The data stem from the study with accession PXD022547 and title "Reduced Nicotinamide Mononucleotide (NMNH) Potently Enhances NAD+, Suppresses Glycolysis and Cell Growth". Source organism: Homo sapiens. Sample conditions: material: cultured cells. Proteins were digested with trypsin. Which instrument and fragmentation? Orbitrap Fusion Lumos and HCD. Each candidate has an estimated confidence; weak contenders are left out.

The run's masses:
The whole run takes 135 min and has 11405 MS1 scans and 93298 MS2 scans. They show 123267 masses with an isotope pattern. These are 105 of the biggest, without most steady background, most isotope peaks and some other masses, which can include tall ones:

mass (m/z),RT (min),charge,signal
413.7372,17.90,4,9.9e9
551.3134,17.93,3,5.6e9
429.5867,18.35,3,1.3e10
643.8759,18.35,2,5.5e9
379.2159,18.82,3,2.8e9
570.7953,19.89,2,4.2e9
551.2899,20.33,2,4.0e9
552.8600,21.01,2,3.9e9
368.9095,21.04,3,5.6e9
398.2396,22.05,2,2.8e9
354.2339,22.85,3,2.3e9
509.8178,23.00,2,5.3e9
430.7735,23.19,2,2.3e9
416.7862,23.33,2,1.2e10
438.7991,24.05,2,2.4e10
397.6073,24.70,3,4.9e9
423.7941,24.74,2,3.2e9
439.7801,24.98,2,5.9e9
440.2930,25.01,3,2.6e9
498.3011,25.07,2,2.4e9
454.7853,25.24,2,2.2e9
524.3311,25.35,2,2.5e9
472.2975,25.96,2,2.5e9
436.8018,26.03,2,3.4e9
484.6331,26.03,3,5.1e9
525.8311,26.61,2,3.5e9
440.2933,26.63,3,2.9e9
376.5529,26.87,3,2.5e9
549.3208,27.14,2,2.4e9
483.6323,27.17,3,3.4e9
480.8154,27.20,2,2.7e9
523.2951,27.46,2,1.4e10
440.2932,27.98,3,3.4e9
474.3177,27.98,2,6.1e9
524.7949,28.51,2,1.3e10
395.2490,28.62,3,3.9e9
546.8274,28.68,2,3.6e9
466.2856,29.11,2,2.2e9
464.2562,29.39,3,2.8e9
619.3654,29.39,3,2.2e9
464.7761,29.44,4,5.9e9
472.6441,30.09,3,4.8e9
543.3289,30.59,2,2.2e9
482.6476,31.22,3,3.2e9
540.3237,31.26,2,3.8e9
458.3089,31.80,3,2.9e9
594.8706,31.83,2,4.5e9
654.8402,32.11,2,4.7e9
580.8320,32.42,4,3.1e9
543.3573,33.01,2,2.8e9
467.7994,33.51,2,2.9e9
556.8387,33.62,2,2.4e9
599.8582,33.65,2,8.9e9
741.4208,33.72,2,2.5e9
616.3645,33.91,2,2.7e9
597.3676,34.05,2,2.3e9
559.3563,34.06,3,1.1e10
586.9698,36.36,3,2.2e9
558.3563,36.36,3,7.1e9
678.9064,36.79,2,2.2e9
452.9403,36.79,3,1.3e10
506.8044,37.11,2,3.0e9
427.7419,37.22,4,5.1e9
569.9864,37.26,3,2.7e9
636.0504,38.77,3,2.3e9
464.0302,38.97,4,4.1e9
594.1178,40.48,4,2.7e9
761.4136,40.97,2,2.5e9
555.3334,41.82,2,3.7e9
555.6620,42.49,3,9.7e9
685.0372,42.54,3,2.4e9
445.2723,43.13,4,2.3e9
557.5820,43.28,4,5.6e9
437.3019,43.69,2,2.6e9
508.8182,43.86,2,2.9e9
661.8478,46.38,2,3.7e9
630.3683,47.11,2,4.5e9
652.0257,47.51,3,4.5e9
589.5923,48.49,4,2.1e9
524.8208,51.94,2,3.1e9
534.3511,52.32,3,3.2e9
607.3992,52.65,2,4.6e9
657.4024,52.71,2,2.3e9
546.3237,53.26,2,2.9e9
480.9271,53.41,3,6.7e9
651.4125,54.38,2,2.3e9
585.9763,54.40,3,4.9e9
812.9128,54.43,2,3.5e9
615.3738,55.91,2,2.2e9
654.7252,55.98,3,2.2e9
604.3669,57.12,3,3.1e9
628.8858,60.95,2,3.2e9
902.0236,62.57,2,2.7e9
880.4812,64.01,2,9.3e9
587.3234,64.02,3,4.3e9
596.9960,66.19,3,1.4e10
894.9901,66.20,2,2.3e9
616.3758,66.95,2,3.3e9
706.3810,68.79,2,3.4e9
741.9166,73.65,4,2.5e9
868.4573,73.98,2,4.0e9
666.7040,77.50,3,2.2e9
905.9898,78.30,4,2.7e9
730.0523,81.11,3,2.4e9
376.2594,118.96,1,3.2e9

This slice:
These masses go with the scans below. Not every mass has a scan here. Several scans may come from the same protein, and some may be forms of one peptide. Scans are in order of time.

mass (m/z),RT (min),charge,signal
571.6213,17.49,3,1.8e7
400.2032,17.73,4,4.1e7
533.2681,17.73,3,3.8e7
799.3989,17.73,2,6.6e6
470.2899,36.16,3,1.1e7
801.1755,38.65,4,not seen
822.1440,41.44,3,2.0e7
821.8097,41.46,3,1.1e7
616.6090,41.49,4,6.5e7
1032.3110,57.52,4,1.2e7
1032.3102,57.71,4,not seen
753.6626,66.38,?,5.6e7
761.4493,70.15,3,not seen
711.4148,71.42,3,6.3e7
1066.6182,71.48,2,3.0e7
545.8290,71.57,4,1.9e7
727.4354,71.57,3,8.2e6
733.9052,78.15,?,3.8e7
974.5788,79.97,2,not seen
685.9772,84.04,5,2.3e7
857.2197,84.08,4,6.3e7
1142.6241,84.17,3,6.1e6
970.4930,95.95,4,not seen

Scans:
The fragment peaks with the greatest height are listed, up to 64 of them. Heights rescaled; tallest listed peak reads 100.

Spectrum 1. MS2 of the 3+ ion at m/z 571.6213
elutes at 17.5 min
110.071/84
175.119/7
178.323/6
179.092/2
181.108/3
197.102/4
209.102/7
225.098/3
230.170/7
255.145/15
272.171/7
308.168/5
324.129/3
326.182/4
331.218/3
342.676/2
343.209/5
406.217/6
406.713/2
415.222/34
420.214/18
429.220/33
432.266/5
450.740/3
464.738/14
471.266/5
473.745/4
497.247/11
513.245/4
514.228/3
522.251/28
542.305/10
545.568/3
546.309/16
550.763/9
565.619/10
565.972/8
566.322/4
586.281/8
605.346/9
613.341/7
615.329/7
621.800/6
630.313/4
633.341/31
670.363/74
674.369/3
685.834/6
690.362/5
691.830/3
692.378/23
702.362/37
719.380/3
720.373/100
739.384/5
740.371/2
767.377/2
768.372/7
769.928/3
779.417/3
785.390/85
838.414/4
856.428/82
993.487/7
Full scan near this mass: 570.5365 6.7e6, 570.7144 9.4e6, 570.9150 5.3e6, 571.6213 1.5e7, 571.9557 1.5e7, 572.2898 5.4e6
Peak annotations:
175.12	y1+ +R
272.17	y2+ +P
343.21	y3+ +A
471.27	y4+ +Q
542.31	y5+ +A
613.34	y6+ +A
670.36	y7+ +G
785.39	y8+ +N(deam)
856.43	y9+ +A
993.49	y10+ +H
497.25	y10++
691.83	y14++
331.22	b1+ +(tmt)-T
432.27	b2+ +T
546.31	b3+ +N
633.34	b4+ +S
720.37	b5+ +S
429.22	b6++ +H
464.74	b7++ +A
522.25	b8++ +N(deam)
550.76	b9++ +G
586.28	b10++ +A
621.80	b11++ +A
685.83	b12++ +Q
255.15	y2-NH3+
326.18	y3-NH3+
768.37	y8-NH3+
615.33	b4-H2O+
702.36	b5-H2O+
420.21	b6-H2O++
513.25	b8-H2O++
605.35	a4+
692.38	a5+
565.62	parent-H2O+++
181.11	internal-HA-CO
197.10	internal-SH-CO
209.10	internal-HA
225.10	internal-SH
324.13	internal-HAN(deam)
110.07	imm(H)
230.17	intact tag
ID: (tmt)-TTNSSHAN(deam)GAAQAPR [confident, 99%]
From: E3 ubiquitin-protein ligase UBR5 (UBR5, O95071)

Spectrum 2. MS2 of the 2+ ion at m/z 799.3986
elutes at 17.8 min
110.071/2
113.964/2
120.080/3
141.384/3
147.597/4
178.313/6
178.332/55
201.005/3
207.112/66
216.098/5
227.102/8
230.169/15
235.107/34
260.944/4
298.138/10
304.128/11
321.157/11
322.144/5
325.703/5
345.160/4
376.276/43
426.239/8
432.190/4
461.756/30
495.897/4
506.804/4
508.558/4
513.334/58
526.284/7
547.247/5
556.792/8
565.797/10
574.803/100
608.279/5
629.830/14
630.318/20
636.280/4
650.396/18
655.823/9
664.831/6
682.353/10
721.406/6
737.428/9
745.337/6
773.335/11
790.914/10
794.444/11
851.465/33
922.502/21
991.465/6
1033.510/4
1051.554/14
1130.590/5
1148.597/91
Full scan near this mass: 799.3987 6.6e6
Peak annotations:
376.28	y1+ +K(tmt)
513.33	y2+ +H
650.40	y3+ +H
737.43	y4+ +S
794.44	y5+ +G
851.47	y6+ +G
426.24	y6++
922.50	y7+ +A
461.76	y7++
1051.55	y8+ +E
526.28	y8++
1148.60	y9+ +P
574.80	y9++
682.35	y11++ +SQ
235.11	b2+ +SF
322.14	b3+ +S
547.25	b5+ +QP
1130.59	y9-H2O+
565.80	y9-H2O++
629.83	y10-H2O++
630.32	y10-NH3++
304.13	b3-H2O+
432.19	b4-H2O+
207.11	a2+
216.10	internal-SQ
227.10	internal-PE
298.14	internal-PEA
110.07	imm(H)
120.08	imm(F)
230.17	intact tag
ID: SFSQPEAGGSHHK(tmt) [confident, 99%]
From: Heterogeneous nuclear ribonucleoprotein L-like (HNRNPLL, Q8WVV9)

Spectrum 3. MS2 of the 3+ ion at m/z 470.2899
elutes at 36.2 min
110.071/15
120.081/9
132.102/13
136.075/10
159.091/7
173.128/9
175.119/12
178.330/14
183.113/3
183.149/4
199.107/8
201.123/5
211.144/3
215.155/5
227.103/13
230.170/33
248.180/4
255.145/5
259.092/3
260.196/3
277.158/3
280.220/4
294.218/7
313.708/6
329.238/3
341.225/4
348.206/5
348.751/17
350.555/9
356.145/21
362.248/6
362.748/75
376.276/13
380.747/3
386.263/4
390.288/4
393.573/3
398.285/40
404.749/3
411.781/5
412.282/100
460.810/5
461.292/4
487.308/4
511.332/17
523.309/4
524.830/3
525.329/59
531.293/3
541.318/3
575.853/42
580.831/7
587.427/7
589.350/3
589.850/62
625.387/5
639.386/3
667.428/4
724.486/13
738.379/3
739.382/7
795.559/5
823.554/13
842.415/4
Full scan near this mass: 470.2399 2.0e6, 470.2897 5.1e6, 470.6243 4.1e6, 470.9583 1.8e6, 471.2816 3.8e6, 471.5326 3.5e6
Peak annotations:
132.10	y1+ +L
587.43	b1+ +(tmt)-K(tmt)
294.22	b1++
724.49	b2+ +H
362.75	b2++
823.55	b3+ +V
412.28	b3++
460.81	b4++ +P
525.33	b5++ +E
589.85	b6++ +E
639.39	b7++ +V
795.56	a3+
199.11	internal-PE-CO
227.10	internal-PE
259.09	internal-EE
356.15	internal-PEE
110.07	imm(H)
230.17	intact tag
ID: (tmt)-K(tmt)HVPEEVL [confident, 99%]
From: Bleomycin hydrolase (BLMH, Q13867)

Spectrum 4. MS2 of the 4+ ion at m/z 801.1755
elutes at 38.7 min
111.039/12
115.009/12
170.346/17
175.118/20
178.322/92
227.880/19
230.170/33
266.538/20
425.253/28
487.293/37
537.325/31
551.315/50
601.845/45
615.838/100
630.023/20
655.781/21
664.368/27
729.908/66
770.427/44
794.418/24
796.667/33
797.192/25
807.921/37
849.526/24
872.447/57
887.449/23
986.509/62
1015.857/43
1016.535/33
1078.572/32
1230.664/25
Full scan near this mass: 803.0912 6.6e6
Peak annotations:
175.12	y1+ +R
425.25	y5++
1078.57	y8+ +GGD
729.91	y12++
794.42	y13++ +E
887.45	y15++ +GE
986.51	y17++ +PT
487.29	b4++
551.32	b5++ +Q
1230.66	b6+ +E
615.84	b6++
664.37	b7++ +P
807.92	b10++ +TGE
872.45	b11++ +E
796.67	parent-H2O++++
230.17	intact tag
ID: (tmt)-K(tmt)QEEQEPTGEEPAVLGGDK(tmt)ESTR [probable, 90%]
From: DNA oxidative demethylase ALKBH2 (ALKBH2, Q6NS38)

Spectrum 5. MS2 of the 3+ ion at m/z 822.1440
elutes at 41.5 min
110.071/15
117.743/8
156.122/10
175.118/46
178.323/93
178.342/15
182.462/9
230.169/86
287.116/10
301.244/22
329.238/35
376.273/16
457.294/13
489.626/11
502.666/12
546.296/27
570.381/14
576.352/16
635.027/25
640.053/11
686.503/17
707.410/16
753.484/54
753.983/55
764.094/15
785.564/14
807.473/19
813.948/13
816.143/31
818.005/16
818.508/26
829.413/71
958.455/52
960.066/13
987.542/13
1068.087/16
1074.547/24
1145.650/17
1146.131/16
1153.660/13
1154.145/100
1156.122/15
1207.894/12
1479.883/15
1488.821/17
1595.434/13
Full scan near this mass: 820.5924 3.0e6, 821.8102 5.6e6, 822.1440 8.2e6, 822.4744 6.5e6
Peak annotations:
175.12	y1+ +R
546.30	y6+
829.41	y9+ +PGE
958.46	y10+ +E
1068.09	y16++
329.24	b1+ +(tmt)-V
785.56	b3+ +K(tmt)V
753.48	b7++
818.01	b8++ +E
301.24	a1+
230.17	intact tag
753.98	b7++ isotope
818.51	b8++ isotope
ID: (tmt)-VK(tmt)VTFK(tmt)DEPGEGSGVAR picked at isotope +1 [probable, 90%]
From: E3 ubiquitin-protein ligase UBR5 (UBR5, O95071)

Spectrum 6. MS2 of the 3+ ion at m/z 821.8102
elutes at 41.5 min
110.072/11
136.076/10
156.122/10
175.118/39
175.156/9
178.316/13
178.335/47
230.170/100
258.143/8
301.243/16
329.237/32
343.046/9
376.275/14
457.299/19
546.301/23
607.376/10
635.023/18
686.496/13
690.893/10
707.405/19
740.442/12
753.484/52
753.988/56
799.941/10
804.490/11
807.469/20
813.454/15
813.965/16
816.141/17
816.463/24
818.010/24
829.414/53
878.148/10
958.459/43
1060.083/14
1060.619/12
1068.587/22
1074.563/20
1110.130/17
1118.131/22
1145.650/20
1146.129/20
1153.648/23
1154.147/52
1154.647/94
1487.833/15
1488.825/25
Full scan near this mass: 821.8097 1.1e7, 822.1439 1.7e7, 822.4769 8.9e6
Peak annotations:
175.12	y1+ +R
546.30	y6+
829.41	y9+ +PGE
958.46	y10+ +E
329.24	b1+ +(tmt)-V
686.50	b2+ +K(tmt)
753.48	b7++
818.01	b8++ +E
1060.08	b14++
301.24	a1+
816.14	parent-NH3+++
230.17	intact tag
753.99	b7++ isotope
ID: (tmt)-VK(tmt)VTFK(tmt)DEPGEGSGVAR [probable, 90%]
From: E3 ubiquitin-protein ligase UBR5 (UBR5, O95071)

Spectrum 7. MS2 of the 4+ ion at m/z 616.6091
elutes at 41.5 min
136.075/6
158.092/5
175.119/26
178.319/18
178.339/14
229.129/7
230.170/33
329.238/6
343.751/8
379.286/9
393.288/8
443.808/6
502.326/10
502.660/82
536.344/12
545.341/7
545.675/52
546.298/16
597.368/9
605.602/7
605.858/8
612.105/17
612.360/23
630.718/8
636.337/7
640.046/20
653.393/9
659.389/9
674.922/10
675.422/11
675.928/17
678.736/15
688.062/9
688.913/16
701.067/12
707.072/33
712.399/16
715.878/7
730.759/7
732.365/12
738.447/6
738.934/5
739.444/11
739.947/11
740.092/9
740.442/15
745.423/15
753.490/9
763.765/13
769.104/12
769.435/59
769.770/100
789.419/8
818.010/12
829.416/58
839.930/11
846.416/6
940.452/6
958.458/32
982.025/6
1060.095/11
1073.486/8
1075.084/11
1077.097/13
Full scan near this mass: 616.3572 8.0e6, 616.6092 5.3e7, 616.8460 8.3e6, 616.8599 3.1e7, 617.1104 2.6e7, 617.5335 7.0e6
Same neutral mass as scan 6, in a different charge state and at about the same time. The peaks in common include scan 6's b1+, b7++, b8++, b14++, y1+, y6+, y9+ and y10+.
Peak annotations:
175.12	y1+ +R
546.30	y6+
732.37	y8+ +GE
829.42	y9+ +P
958.46	y10+ +E
1073.49	y11+ +D
715.88	y12++ +K(tmt)
789.42	y13++ +F
839.93	y14++ +T
712.40	y16+++ +K(tmt)V
329.24	b1+ +(tmt)-V
343.75	b2++ +K(tmt)
393.29	b3++ +V
443.81	b4++ +T
753.49	b7++ +FK(tmt)D
502.66	b7+++
818.01	b8++ +E
545.68	b8+++
640.05	b11+++ +PGE
688.06	b13+++ +GS
1060.10	b14++ +G
707.07	b14+++
740.09	b15+++ +V
763.77	b16+++ +A
158.09	y1-NH3+
229.13	y2-NH3+
940.45	y10-H2O+
612.11	parent-H2O++++
612.36	parent-NH3++++
230.17	intact tag
ID: (tmt)-VK(tmt)VTFK(tmt)DEPGEGSGVAR [confident, 99%]
From: E3 ubiquitin-protein ligase UBR5 (UBR5, O95071)

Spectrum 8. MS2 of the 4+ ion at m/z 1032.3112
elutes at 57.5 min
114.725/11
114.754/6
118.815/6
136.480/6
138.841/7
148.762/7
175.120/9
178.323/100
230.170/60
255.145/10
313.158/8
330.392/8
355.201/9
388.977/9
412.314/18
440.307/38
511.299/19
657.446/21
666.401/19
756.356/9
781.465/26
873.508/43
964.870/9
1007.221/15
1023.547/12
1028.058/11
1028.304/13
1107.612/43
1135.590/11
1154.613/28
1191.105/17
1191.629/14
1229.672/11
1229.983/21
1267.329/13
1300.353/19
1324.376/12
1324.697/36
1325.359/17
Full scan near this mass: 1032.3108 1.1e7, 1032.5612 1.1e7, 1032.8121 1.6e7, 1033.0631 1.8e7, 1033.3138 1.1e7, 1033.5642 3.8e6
Peak annotations:
175.12	y1+ +R
511.30	y5+
1107.61	y11+
781.47	y13++ +PK(tmt)
873.51	y15++ +PS
1267.33	y32+++
440.31	b2+ +(tmt)-PL
666.40	b4+ +PE
1191.11	b18++
1007.22	b22+++
255.15	y2-NH3+
412.31	a2+
1028.06	parent-NH3++++
230.17	intact tag
1028.30	parent-NH3++++ isotope
ID: (tmt)-PLPEPSEQEGESVK(tmt)ASQEPSPK(tmt)PGTEVIPAAPR [probable, 90%]
From: FLYWCH family member 2 (FLYWCH2, Q96CP2)

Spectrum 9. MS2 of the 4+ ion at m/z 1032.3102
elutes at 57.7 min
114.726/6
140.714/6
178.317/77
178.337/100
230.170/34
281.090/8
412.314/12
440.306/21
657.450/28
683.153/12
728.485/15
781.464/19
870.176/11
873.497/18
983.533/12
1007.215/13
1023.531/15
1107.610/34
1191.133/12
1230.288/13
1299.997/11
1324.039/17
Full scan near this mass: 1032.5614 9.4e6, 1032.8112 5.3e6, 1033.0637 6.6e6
The same precursor as scan 8 and at about the same time. The peaks in common include scan 8's b2+, b22+++, y13++ and y15++.
Peak annotations:
781.46	y13++
873.50	y15++ +PS
440.31	b2+ +(tmt)-PL
1107.61	b8+
983.53	b14++
1191.13	b18++
1007.22	b22+++
412.31	a2+
230.17	intact tag
ID: (tmt)-PLPEPSEQEGESVK(tmt)ASQEPSPK(tmt)PGTEVIPAAPR [possible, 60%]; alternatively none of these [possible, 40%]
From: FLYWCH family member 2 (FLYWCH2, Q96CP2), if the peptide is right

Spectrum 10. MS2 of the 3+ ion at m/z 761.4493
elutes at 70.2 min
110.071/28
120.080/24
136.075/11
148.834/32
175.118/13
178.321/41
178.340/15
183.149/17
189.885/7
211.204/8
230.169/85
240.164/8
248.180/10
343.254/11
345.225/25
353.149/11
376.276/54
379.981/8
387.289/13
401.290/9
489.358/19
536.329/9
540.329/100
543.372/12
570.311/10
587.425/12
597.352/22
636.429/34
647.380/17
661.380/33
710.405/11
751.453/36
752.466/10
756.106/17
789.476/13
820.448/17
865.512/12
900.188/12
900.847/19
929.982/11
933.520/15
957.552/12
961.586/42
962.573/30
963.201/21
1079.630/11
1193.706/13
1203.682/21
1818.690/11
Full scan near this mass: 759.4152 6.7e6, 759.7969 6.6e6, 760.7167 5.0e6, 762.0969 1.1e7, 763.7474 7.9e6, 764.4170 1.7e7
Peak annotations:
376.28	y1+ +K(tmt)
489.36	y2+ +L
636.43	y3+ +F
751.45	y4+ +D
961.59	y6+ +PI
1203.68	y8+ +NQ
587.43	b1+ +(tmt)-K(tmt)
401.29	b3++ +TL
1079.63	b5+ +YN(deam)
540.33	b5++
1193.71	b6+ +N
597.35	b6++
661.38	b7++ +Q
536.33	y7-H2O++
120.08	imm(F)
136.08	imm(Y)
230.17	intact tag
ID: (tmt)-K(tmt)TLYN(deam)NQPIDFLK(tmt) [probable, 95%]
From: Bleomycin hydrolase (BLMH, Q13867)

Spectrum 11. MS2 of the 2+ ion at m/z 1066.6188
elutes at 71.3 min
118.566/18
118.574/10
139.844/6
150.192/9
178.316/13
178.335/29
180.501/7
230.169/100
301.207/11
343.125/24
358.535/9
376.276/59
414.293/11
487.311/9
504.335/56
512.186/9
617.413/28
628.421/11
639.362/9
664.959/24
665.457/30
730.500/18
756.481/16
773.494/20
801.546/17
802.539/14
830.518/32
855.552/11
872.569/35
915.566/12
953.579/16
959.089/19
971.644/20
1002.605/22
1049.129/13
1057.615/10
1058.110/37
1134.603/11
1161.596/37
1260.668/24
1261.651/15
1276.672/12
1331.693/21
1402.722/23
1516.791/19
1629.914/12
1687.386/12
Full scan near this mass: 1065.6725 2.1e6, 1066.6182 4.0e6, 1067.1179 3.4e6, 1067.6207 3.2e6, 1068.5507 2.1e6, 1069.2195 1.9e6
Peak annotations:
376.28	y1+ +K(tmt)
504.34	y2+ +Q
617.41	y3+ +I
730.50	y4+ +L
801.55	y5+ +A
872.57	y6+ +A
971.64	y7+ +V
664.96	y8++ +K(tmt)
1161.60	b9+
1260.67	b10+ +V
1331.69	b11+ +A
1402.72	b12+ +A
487.31	y2-NH3+
855.55	y6-NH3+
343.13	b4-H2O+
1057.62	parent-H2O++
1058.11	parent-NH3++
230.17	intact tag
665.46	y8++ isotope
ID: (ac)-SSSGLNSEK(tmt)VAALIQK(tmt) [confident, 99%]
From: Bleomycin hydrolase (BLMH, Q13867)

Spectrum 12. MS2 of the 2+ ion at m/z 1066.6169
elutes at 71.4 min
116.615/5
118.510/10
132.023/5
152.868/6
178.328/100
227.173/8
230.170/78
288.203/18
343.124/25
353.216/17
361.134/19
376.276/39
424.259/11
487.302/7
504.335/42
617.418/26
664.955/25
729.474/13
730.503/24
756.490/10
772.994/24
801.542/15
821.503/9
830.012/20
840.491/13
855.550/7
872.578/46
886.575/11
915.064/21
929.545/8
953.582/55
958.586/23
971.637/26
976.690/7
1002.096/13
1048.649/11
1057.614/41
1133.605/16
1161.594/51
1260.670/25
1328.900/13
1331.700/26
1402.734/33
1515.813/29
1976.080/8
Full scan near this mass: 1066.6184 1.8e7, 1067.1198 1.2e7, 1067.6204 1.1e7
The same precursor as scan 11 and at about the same time. Recurring here: that scan's y1+, y2+, y3+, y4+, y5+, y6+, y7+ and y8++.
Peak annotations:
376.28	y1+ +K(tmt)
504.34	y2+ +Q
617.42	y3+ +I
730.50	y4+ +L
801.54	y5+ +A
872.58	y6+ +A
971.64	y7+ +V
1328.90	y8+ +K(tmt)
664.96	y8++
729.47	y9++ +E
772.99	y10++ +S
830.01	y11++ +N
915.06	y13++ +GL
958.59	y14++ +S
1002.10	y15++ +S
361.13	b4+
1161.59	b9+
1260.67	b10+ +V
1331.70	b11+ +A
1402.73	b12+ +A
1515.81	b13+ +L
487.30	y2-NH3+
855.55	y6-NH3+
821.50	y11-NH3++
343.12	b4-H2O+
1133.61	a9+
1057.61	parent-H2O++
227.17	internal-LI
230.17	intact tag
ID: (ac)-SSSGLNSEK(tmt)VAALIQK(tmt) [confident, 99%]
From: Bleomycin hydrolase (BLMH, Q13867)

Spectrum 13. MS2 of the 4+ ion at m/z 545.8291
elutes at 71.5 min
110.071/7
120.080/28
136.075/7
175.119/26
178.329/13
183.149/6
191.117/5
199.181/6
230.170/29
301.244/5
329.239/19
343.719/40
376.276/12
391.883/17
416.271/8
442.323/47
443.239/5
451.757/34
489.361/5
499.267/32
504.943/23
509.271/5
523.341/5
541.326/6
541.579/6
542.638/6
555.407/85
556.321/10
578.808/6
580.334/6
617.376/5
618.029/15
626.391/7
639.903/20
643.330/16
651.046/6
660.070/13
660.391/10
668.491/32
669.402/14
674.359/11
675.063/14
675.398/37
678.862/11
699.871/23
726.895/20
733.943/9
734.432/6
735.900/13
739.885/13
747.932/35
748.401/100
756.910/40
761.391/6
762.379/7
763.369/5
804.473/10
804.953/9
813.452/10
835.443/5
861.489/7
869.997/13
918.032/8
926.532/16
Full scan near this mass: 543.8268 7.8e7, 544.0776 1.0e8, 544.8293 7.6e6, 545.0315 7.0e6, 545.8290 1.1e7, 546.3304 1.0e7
Peak annotations:
175.12	y1+ +R
343.72	y5++
451.76	y7++ +SE
509.27	y8++ +D
391.88	y9+++ +R
756.91	y12++ +PLE
504.94	y12+++
813.45	y13++ +L
542.64	y13+++
870.00	y14++ +L
580.33	y14+++
926.53	y15++ +L
618.03	y15+++
329.24	b1+ +(tmt)-V
442.32	b2+ +L
555.41	b3+ +L
668.49	b4+ +L
639.90	b9++
626.39	b14+++
669.40	b15+++ +E
443.24	y3-NH3+
556.32	y4-NH3+
578.81	y9-NH3++
643.33	y10-NH3++
699.87	y11-NH3++
748.40	y12-NH3++
861.49	y14-NH3++
918.03	y15-NH3++
301.24	a1+
541.33	parent-H2O++++
230.17	intact tag
541.58	parent-H2O++++ isotope
ID: (tmt)-VLLLPLERDSELLRER [confident, 99%]
From: E3 ubiquitin-protein ligase UBR5 (UBR5, O95071)

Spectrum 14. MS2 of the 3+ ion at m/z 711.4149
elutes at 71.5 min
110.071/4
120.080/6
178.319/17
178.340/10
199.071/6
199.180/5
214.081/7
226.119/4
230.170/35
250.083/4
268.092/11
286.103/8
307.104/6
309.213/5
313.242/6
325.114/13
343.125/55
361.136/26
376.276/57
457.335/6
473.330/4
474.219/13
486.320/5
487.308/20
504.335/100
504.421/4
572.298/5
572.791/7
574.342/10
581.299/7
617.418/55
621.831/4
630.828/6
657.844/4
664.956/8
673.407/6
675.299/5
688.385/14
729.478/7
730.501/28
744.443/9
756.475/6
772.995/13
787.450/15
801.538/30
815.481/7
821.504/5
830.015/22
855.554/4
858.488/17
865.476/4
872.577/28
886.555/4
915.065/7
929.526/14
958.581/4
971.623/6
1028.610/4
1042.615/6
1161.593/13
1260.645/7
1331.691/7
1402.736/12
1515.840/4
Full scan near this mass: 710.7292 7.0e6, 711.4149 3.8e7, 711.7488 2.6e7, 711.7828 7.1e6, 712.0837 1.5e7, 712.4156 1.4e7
The same neutral mass as scan 11, in a different charge state and at about the same time. Shared peaks include that scan's b12+, y1+, y2+, y3+, y4+, y5+, y6+ and y8++.
Peak annotations:
376.28	y1+ +K(tmt)
504.34	y2+ +Q
617.42	y3+ +I
309.21	y3++
730.50	y4+ +L
801.54	y5+ +A
872.58	y6+ +A
486.32	y7++ +V
664.96	y8++ +K(tmt)
729.48	y9++ +E
773.00	y10++ +S
830.02	y11++ +N
886.56	y12++ +L
915.07	y13++ +G
958.58	y14++ +S
361.14	b4+
474.22	b5+ +L
675.30	b7+ +NS
1161.59	b9+ +EK(tmt)
581.30	b9++
630.83	b10++ +V
1331.69	b11+ +A
1402.74	b12+ +A
487.31	y2-NH3+
855.55	y6-NH3+
821.50	y11-NH3++
199.07	b2-H2O+
286.10	b3-H2O+
343.13	b4-H2O+
572.30	b9-H2O++
572.79	b9-NH3++
621.83	b10-H2O++
657.84	b11-NH3++
457.34	internal-K(tmt)V
574.34	internal-SEK(tmt)
673.41	internal-SEK(tmt)V
688.39	internal-NSEK(tmt)
230.17	intact tag
ID: (ac)-SSSGLNSEK(tmt)VAALIQK(tmt) [confident, 99%]
From: Bleomycin hydrolase (BLMH, Q13867)

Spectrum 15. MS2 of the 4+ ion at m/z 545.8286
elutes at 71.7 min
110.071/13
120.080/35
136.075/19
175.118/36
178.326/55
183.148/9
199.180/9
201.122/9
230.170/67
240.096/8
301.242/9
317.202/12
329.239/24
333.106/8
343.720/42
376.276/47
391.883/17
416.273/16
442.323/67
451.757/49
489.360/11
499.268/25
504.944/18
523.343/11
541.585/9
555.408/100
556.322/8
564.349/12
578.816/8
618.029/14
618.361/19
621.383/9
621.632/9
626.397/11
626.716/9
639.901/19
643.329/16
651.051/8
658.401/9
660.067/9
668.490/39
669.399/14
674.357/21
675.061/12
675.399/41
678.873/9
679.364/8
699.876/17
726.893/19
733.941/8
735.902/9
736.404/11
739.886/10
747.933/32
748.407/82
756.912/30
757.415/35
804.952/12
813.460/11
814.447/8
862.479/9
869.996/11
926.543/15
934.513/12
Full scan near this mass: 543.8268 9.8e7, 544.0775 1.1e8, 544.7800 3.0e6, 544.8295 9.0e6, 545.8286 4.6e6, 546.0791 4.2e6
Same precursor as scan 13 and at about the same time. Shared peaks include that scan's y7++, y9+++, y12++, y12+++, y13++, y14++, y15++ and y15+++.
Peak annotations:
175.12	y1+ +R
343.72	y5++
451.76	y7++ +SE
391.88	y9+++ +RD
756.91	y12++ +PLE
504.94	y12+++
813.46	y13++ +L
870.00	y14++ +L
926.54	y15++ +L
618.03	y15+++
329.24	b1+ +(tmt)-V
442.32	b2+ +L
555.41	b3+ +L
668.49	b4+ +L
639.90	b9++
747.93	b11++ +SE
669.40	b15+++
556.32	y4-NH3+
643.33	y10-NH3++
699.88	y11-NH3++
301.24	a1+
230.17	intact tag
618.36	y15+++ isotope
757.42	y12++ isotope
ID: (tmt)-VLLLPLERDSELLRER [confident, 99%]
From: E3 ubiquitin-protein ligase UBR5 (UBR5, O95071)

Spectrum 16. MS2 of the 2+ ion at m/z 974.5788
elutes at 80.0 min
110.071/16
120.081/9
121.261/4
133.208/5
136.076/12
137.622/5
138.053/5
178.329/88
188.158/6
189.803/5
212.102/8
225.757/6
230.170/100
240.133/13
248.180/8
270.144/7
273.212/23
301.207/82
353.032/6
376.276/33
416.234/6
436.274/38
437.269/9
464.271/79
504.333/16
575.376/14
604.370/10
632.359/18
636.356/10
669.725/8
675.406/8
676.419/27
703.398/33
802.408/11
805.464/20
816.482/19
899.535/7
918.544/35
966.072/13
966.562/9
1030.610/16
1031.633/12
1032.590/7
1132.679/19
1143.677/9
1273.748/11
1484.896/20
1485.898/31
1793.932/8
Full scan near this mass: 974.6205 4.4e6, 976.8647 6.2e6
Peak annotations:
376.28	y1+ +K(tmt)
504.33	y2+ +Q
575.38	y3+ +A
676.42	y4+ +T
805.46	y5+ +E
918.54	y6+ +L
1031.63	y7+ +I
1132.68	y8+ +T
1484.90	y12+
301.21	b1+ +(tmt)-A
464.27	b2+ +Y
632.36	b4+ +PA
703.40	b5+ +A
816.48	b6+ +I
1030.61	b8+ +TI
273.21	a1+
436.27	a2+
604.37	a4+
675.41	a5+
966.07	parent-NH3++
240.13	internal-PAA
136.08	imm(Y)
230.17	intact tag
1485.90	y12+ isotope
ID: (tmt)-AYPAAITILETAQK(tmt) [confident, 99%]
From: E3 ubiquitin-protein ligase UBR5 (UBR5, O95071)

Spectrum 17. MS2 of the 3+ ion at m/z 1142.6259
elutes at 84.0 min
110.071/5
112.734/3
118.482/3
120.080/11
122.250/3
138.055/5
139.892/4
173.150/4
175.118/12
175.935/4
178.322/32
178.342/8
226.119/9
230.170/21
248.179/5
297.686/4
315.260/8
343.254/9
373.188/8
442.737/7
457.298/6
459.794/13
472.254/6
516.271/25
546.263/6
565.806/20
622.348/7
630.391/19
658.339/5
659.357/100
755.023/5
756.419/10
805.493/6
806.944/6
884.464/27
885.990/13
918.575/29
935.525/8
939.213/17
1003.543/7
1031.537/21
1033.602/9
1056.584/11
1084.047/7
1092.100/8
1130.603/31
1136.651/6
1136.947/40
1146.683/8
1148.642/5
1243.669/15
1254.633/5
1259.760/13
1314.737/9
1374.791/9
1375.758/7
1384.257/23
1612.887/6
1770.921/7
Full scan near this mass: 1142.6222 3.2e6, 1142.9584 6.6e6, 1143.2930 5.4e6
Peak annotations:
175.12	y1+ +R
805.49	y4+ +C(cam)LK(tmt)
918.58	y5+ +I
459.79	y5++
1033.60	y6+ +D
1146.68	y7+ +L
1259.76	y8+ +L
630.39	y8++
1374.79	y9+ +D
1612.89	y11+ +TH
806.94	y11++
885.99	y13++ +GT
935.53	y14++ +V
1056.58	y16++ +QN
1092.10	y17++ +A
1148.64	y18++ +L
1384.26	y22++
343.25	b1+ +(tmt)-L
457.30	b2+ +N
659.36	b4+ +SD
756.42	b5+ +P
884.46	b6+ +Q
1031.54	b7+ +F
1130.60	b8+ +V
1243.67	b9+ +L
1314.74	b10+ +A
1084.05	b18++
1254.63	b21++ +LLD
1375.76	y22-NH3++
315.26	a1+
1003.54	a7+
1136.95	parent-NH3+++
226.12	internal-PQ
373.19	internal-PQF
472.25	internal-PQFV
110.07	imm(H)
120.08	imm(F)
230.17	intact tag
ID: (tmt)-LNSDPQFVLAQNVGTTHDLLDIC(cam)LK(tmt)R [confident, 99%]
From: Bleomycin hydrolase (BLMH, Q13867)

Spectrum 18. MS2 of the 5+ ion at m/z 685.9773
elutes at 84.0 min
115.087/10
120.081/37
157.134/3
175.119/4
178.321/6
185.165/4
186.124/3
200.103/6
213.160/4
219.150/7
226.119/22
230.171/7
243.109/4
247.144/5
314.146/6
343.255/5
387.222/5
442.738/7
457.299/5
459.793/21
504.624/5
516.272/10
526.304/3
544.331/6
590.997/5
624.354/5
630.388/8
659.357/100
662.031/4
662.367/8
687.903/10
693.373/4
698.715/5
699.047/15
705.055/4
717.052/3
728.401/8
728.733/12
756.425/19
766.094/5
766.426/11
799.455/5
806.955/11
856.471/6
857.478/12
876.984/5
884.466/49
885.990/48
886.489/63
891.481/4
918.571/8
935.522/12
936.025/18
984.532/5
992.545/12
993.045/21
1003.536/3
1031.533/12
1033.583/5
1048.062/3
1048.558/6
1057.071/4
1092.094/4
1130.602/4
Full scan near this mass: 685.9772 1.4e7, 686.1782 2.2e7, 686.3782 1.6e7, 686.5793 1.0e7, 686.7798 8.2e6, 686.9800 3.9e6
Same neutral mass as scan 17, at another charge and at about the same time. Recurring here: scan 17's y1+, y5+, y5++, y8++, y11++, y13++, y14++ and y17++.
Peak annotations:
175.12	y1+ +R
918.57	y5+
459.79	y5++
630.39	y8++ +LLD
687.90	y9++ +D
756.43	y10++ +H
504.62	y10+++
806.96	y11++ +T
857.48	y12++ +T
885.99	y13++ +G
591.00	y13+++
935.52	y14++ +V
992.55	y15++ +N
662.03	y15+++
1092.09	y17++ +AQ
728.40	y17+++
766.09	y18+++ +L
343.26	b1+ +(tmt)-L
457.30	b2+ +N
544.33	b3+ +S
659.36	b4+ +D
884.47	b6+ +PQ
1031.53	b7+ +F
1130.60	b8+ +V
876.98	y13-H2O++
1048.06	y16-NH3++
856.47	a6+
1003.54	a7+
185.17	internal-VL-CO
200.10	internal-AQ
213.16	internal-VL
219.15	internal-FV-CO
226.12	internal-PQ
243.11	internal-QN
247.14	internal-FV
314.15	internal-AQN
120.08	imm(F)
230.17	intact tag
662.37	y15+++ isotope
728.73	y17+++ isotope
766.43	y18+++ isotope
886.49	y13++ isotope
936.03	y14++ isotope
993.05	y15++ isotope
1048.56	y16-NH3++ isotope
ID: (tmt)-LNSDPQFVLAQNVGTTHDLLDIC(cam)LK(tmt)R [confident, 99%]
From: Bleomycin hydrolase (BLMH, Q13867)

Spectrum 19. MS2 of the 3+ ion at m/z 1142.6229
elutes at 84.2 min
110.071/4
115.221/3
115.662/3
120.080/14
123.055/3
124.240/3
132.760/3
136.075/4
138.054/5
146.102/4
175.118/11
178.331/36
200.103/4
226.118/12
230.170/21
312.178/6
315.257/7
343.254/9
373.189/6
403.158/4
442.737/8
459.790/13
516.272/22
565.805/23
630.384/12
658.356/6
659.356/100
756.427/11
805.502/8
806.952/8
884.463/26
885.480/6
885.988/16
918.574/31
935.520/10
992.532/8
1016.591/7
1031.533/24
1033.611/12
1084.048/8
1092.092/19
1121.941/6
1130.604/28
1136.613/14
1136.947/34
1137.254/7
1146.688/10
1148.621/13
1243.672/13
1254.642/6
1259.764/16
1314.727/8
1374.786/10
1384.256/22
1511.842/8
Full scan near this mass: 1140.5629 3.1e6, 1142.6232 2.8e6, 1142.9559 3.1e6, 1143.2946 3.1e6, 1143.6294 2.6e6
The same neutral mass as scan 18, in a different charge state and at about the same time. Recurring here: scan 18's y5++, y8++, y10++, y11++, y13++, y14++, y15++ and y17++.
Peak annotations:
175.12	y1+ +R
918.57	y5+
459.79	y5++
1033.61	y6+ +D
1146.69	y7+ +L
1259.76	y8+ +L
630.38	y8++
1374.79	y9+ +D
1511.84	y10+ +H
756.43	y10++
806.95	y11++ +T
885.99	y13++ +GT
935.52	y14++ +V
992.53	y15++ +N
1092.09	y17++ +AQ
1148.62	y18++ +L
1384.26	y22++
343.25	b1+ +(tmt)-L
659.36	b4+ +NSD
884.46	b6+ +PQ
1031.53	b7+ +F
1130.60	b8+ +V
1243.67	b9+ +L
1314.73	b10+ +A
1084.05	b18++
1254.64	b21++ +LLD
315.26	a1+
1136.61	parent-H2O+++
1136.95	parent-NH3+++
200.10	internal-AQ
226.12	internal-PQ
373.19	internal-PQF
110.07	imm(H)
120.08	imm(F)
230.17	intact tag
ID: (tmt)-LNSDPQFVLAQNVGTTHDLLDIC(cam)LK(tmt)R [confident, 99%]
From: Bleomycin hydrolase (BLMH, Q13867)

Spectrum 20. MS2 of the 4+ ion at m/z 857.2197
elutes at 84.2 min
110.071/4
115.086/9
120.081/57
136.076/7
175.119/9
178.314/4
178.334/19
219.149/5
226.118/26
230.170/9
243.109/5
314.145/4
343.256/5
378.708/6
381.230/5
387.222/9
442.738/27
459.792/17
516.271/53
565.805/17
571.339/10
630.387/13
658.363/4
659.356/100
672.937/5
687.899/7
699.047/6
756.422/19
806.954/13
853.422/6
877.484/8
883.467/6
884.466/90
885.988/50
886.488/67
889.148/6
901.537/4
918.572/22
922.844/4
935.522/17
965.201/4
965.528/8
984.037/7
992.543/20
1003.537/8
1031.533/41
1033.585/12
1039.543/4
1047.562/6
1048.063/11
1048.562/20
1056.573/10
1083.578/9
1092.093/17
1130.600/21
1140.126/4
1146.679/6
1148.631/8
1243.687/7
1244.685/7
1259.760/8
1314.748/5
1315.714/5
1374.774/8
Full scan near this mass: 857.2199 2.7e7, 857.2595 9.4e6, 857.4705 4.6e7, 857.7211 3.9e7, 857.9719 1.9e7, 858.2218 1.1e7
The same neutral mass as scan 18, in a different charge state and at about the same time. Shared peaks include scan 18's y5++, y8++, y9++, y11++, y13++, y14++, y15++ and y17++.
Peak annotations:
175.12	y1+ +R
918.57	y5+
459.79	y5++
1146.68	y7+ +LD
1259.76	y8+ +L
630.39	y8++
687.90	y9++ +D
806.95	y11++ +TH
885.99	y13++ +GT
935.52	y14++ +V
992.54	y15++ +N
1056.57	y16++ +Q
1092.09	y17++ +A
1148.63	y18++ +L
343.26	b1+ +(tmt)-L
659.36	b4+ +NSD
884.47	b6+ +PQ
1031.53	b7+ +F
1130.60	b8+ +V
1243.69	b9+ +L
901.54	y5-NH3+
877.48	y13-NH3++
984.04	y15-NH3++
1047.56	y16-H2O++
1048.06	y16-NH3++
1083.58	y17-NH3++
1140.13	y18-NH3++
1003.54	a7+
226.12	internal-PQ
243.11	internal-QN
314.15	internal-AQN
110.07	imm(H)
120.08	imm(F)
230.17	intact tag
886.49	y13++ isotope
1048.56	y16-NH3++ isotope
1244.69	b9+ isotope
ID: (tmt)-LNSDPQFVLAQNVGTTHDLLDIC(cam)LK(tmt)R [confident, 99%]
From: Bleomycin hydrolase (BLMH, Q13867)

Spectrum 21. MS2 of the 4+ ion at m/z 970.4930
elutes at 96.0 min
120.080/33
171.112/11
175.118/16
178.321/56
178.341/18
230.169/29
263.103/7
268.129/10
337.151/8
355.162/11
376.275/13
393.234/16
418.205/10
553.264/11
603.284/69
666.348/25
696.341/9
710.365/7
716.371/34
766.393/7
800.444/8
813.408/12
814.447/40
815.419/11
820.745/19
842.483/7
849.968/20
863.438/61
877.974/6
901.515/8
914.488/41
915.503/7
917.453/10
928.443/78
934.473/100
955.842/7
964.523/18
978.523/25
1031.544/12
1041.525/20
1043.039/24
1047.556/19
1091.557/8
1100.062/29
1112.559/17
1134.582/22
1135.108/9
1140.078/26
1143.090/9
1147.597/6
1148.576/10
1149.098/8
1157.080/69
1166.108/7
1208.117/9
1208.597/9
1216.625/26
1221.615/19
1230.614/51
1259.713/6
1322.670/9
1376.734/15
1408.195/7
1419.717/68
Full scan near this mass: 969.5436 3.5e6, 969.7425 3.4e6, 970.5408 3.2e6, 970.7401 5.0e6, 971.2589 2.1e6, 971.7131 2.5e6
Peak annotations:
175.12	y1+ +R
418.21	y3+ +NE
603.28	y5+ +GQ
716.37	y6+ +L
863.44	y7+ +F
934.47	y8+ +A
1047.56	y9+ +I
1134.58	y10+ +S
1221.62	y11+ +S
1322.67	y12+ +T
1419.72	y13+ +P
710.37	y13++
393.23	b1+ +(tmt)-Y
553.26	b2+ +C(cam)
666.35	b3+ +I
813.41	b4+ +F
928.44	b5+ +D
1041.53	b6+ +L
1112.56	b7+ +A
814.45	b10++ +TGK(tmt)
849.97	b11++ +A
914.49	b12++ +E
978.52	b13++ +Q
1043.04	b14++ +E
1100.06	b15++ +N
1157.08	b16++ +N
1230.61	b17++ +F
917.45	y8-NH3+
1091.56	b15-NH3++
1148.58	b16-NH3++
1408.20	b21-NH3++
171.11	internal-LG
263.10	internal-FD
120.08	imm(F)
230.17	intact tag
ID: (tmt)-YC(cam)IFDLATGK(tmt)AEQENNFPTSSIAFLGQNER [confident, 99%]
From: E3 ubiquitin-protein ligase UBR5 (UBR5, O95071)

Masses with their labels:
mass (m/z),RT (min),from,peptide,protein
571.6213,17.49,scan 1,(tmt)-TTNSSHAN(deam)GAAQAPR,UBR5
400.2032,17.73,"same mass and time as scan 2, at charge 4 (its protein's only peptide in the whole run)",SFSQPEAGGSHHK(tmt),HNRNPLL (rests on one peptide)
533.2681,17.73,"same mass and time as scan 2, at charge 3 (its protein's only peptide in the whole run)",SFSQPEAGGSHHK(tmt),HNRNPLL (rests on one peptide)
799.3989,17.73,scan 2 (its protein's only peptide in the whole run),SFSQPEAGGSHHK(tmt),HNRNPLL (rests on one peptide)
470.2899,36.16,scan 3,(tmt)-K(tmt)HVPEEVL,BLMH
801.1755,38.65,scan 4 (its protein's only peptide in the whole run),(tmt)-K(tmt)QEEQEPTGEEPAVLGGDK(tmt)ESTR,ALKBH2 (rests on one peptide)
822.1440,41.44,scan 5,(tmt)-VK(tmt)VTFK(tmt)DEPGEGSGVAR picked at isotope +1,UBR5
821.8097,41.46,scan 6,(tmt)-VK(tmt)VTFK(tmt)DEPGEGSGVAR,UBR5
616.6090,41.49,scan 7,(tmt)-VK(tmt)VTFK(tmt)DEPGEGSGVAR,UBR5
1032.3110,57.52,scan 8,(tmt)-PLPEPSEQEGESVK(tmt)ASQEPSPK(tmt)PGTEVIPAAPR,FLYWCH2
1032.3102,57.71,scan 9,(tmt)-PLPEPSEQEGESVK(tmt)ASQEPSPK(tmt)PGTEVIPAAPR (uncertain),"FLYWCH2, if the peptide is right"
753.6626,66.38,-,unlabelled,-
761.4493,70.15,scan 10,(tmt)-K(tmt)TLYN(deam)NQPIDFLK(tmt),BLMH
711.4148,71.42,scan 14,(ac)-SSSGLNSEK(tmt)VAALIQK(tmt),BLMH
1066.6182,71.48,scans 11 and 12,(ac)-SSSGLNSEK(tmt)VAALIQK(tmt),BLMH
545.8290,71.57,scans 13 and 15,(tmt)-VLLLPLERDSELLRER,UBR5
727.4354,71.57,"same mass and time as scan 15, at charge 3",(tmt)-VLLLPLERDSELLRER,UBR5
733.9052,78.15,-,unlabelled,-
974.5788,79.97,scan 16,(tmt)-AYPAAITILETAQK(tmt),UBR5
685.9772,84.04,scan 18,(tmt)-LNSDPQFVLAQNVGTTHDLLDIC(cam)LK(tmt)R,BLMH
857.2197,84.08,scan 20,(tmt)-LNSDPQFVLAQNVGTTHDLLDIC(cam)LK(tmt)R,BLMH
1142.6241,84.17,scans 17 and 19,(tmt)-LNSDPQFVLAQNVGTTHDLLDIC(cam)LK(tmt)R,BLMH
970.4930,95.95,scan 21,(tmt)-YC(cam)IFDLATGK(tmt)AEQENNFPTSSIAFLGQNER,UBR5

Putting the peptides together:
- Scans 1, 5, 6, 7, 13, 15, 16 and 21: 5 peptides of E3 ubiquitin-protein ligase UBR5 (UBR5, O95071). These scans cover residues 296-311, 768-797, 1125-1138, 1698-1712 and 2277-2293 of its 2799 residues.
- Scans 3, 10, 11, 12, 14, 17, 18, 19 and 20: 4 peptides of Bleomycin hydrolase (BLMH, Q13867). These scans cover residues 2-43, 297-309 and 427-434 of its 455 residues.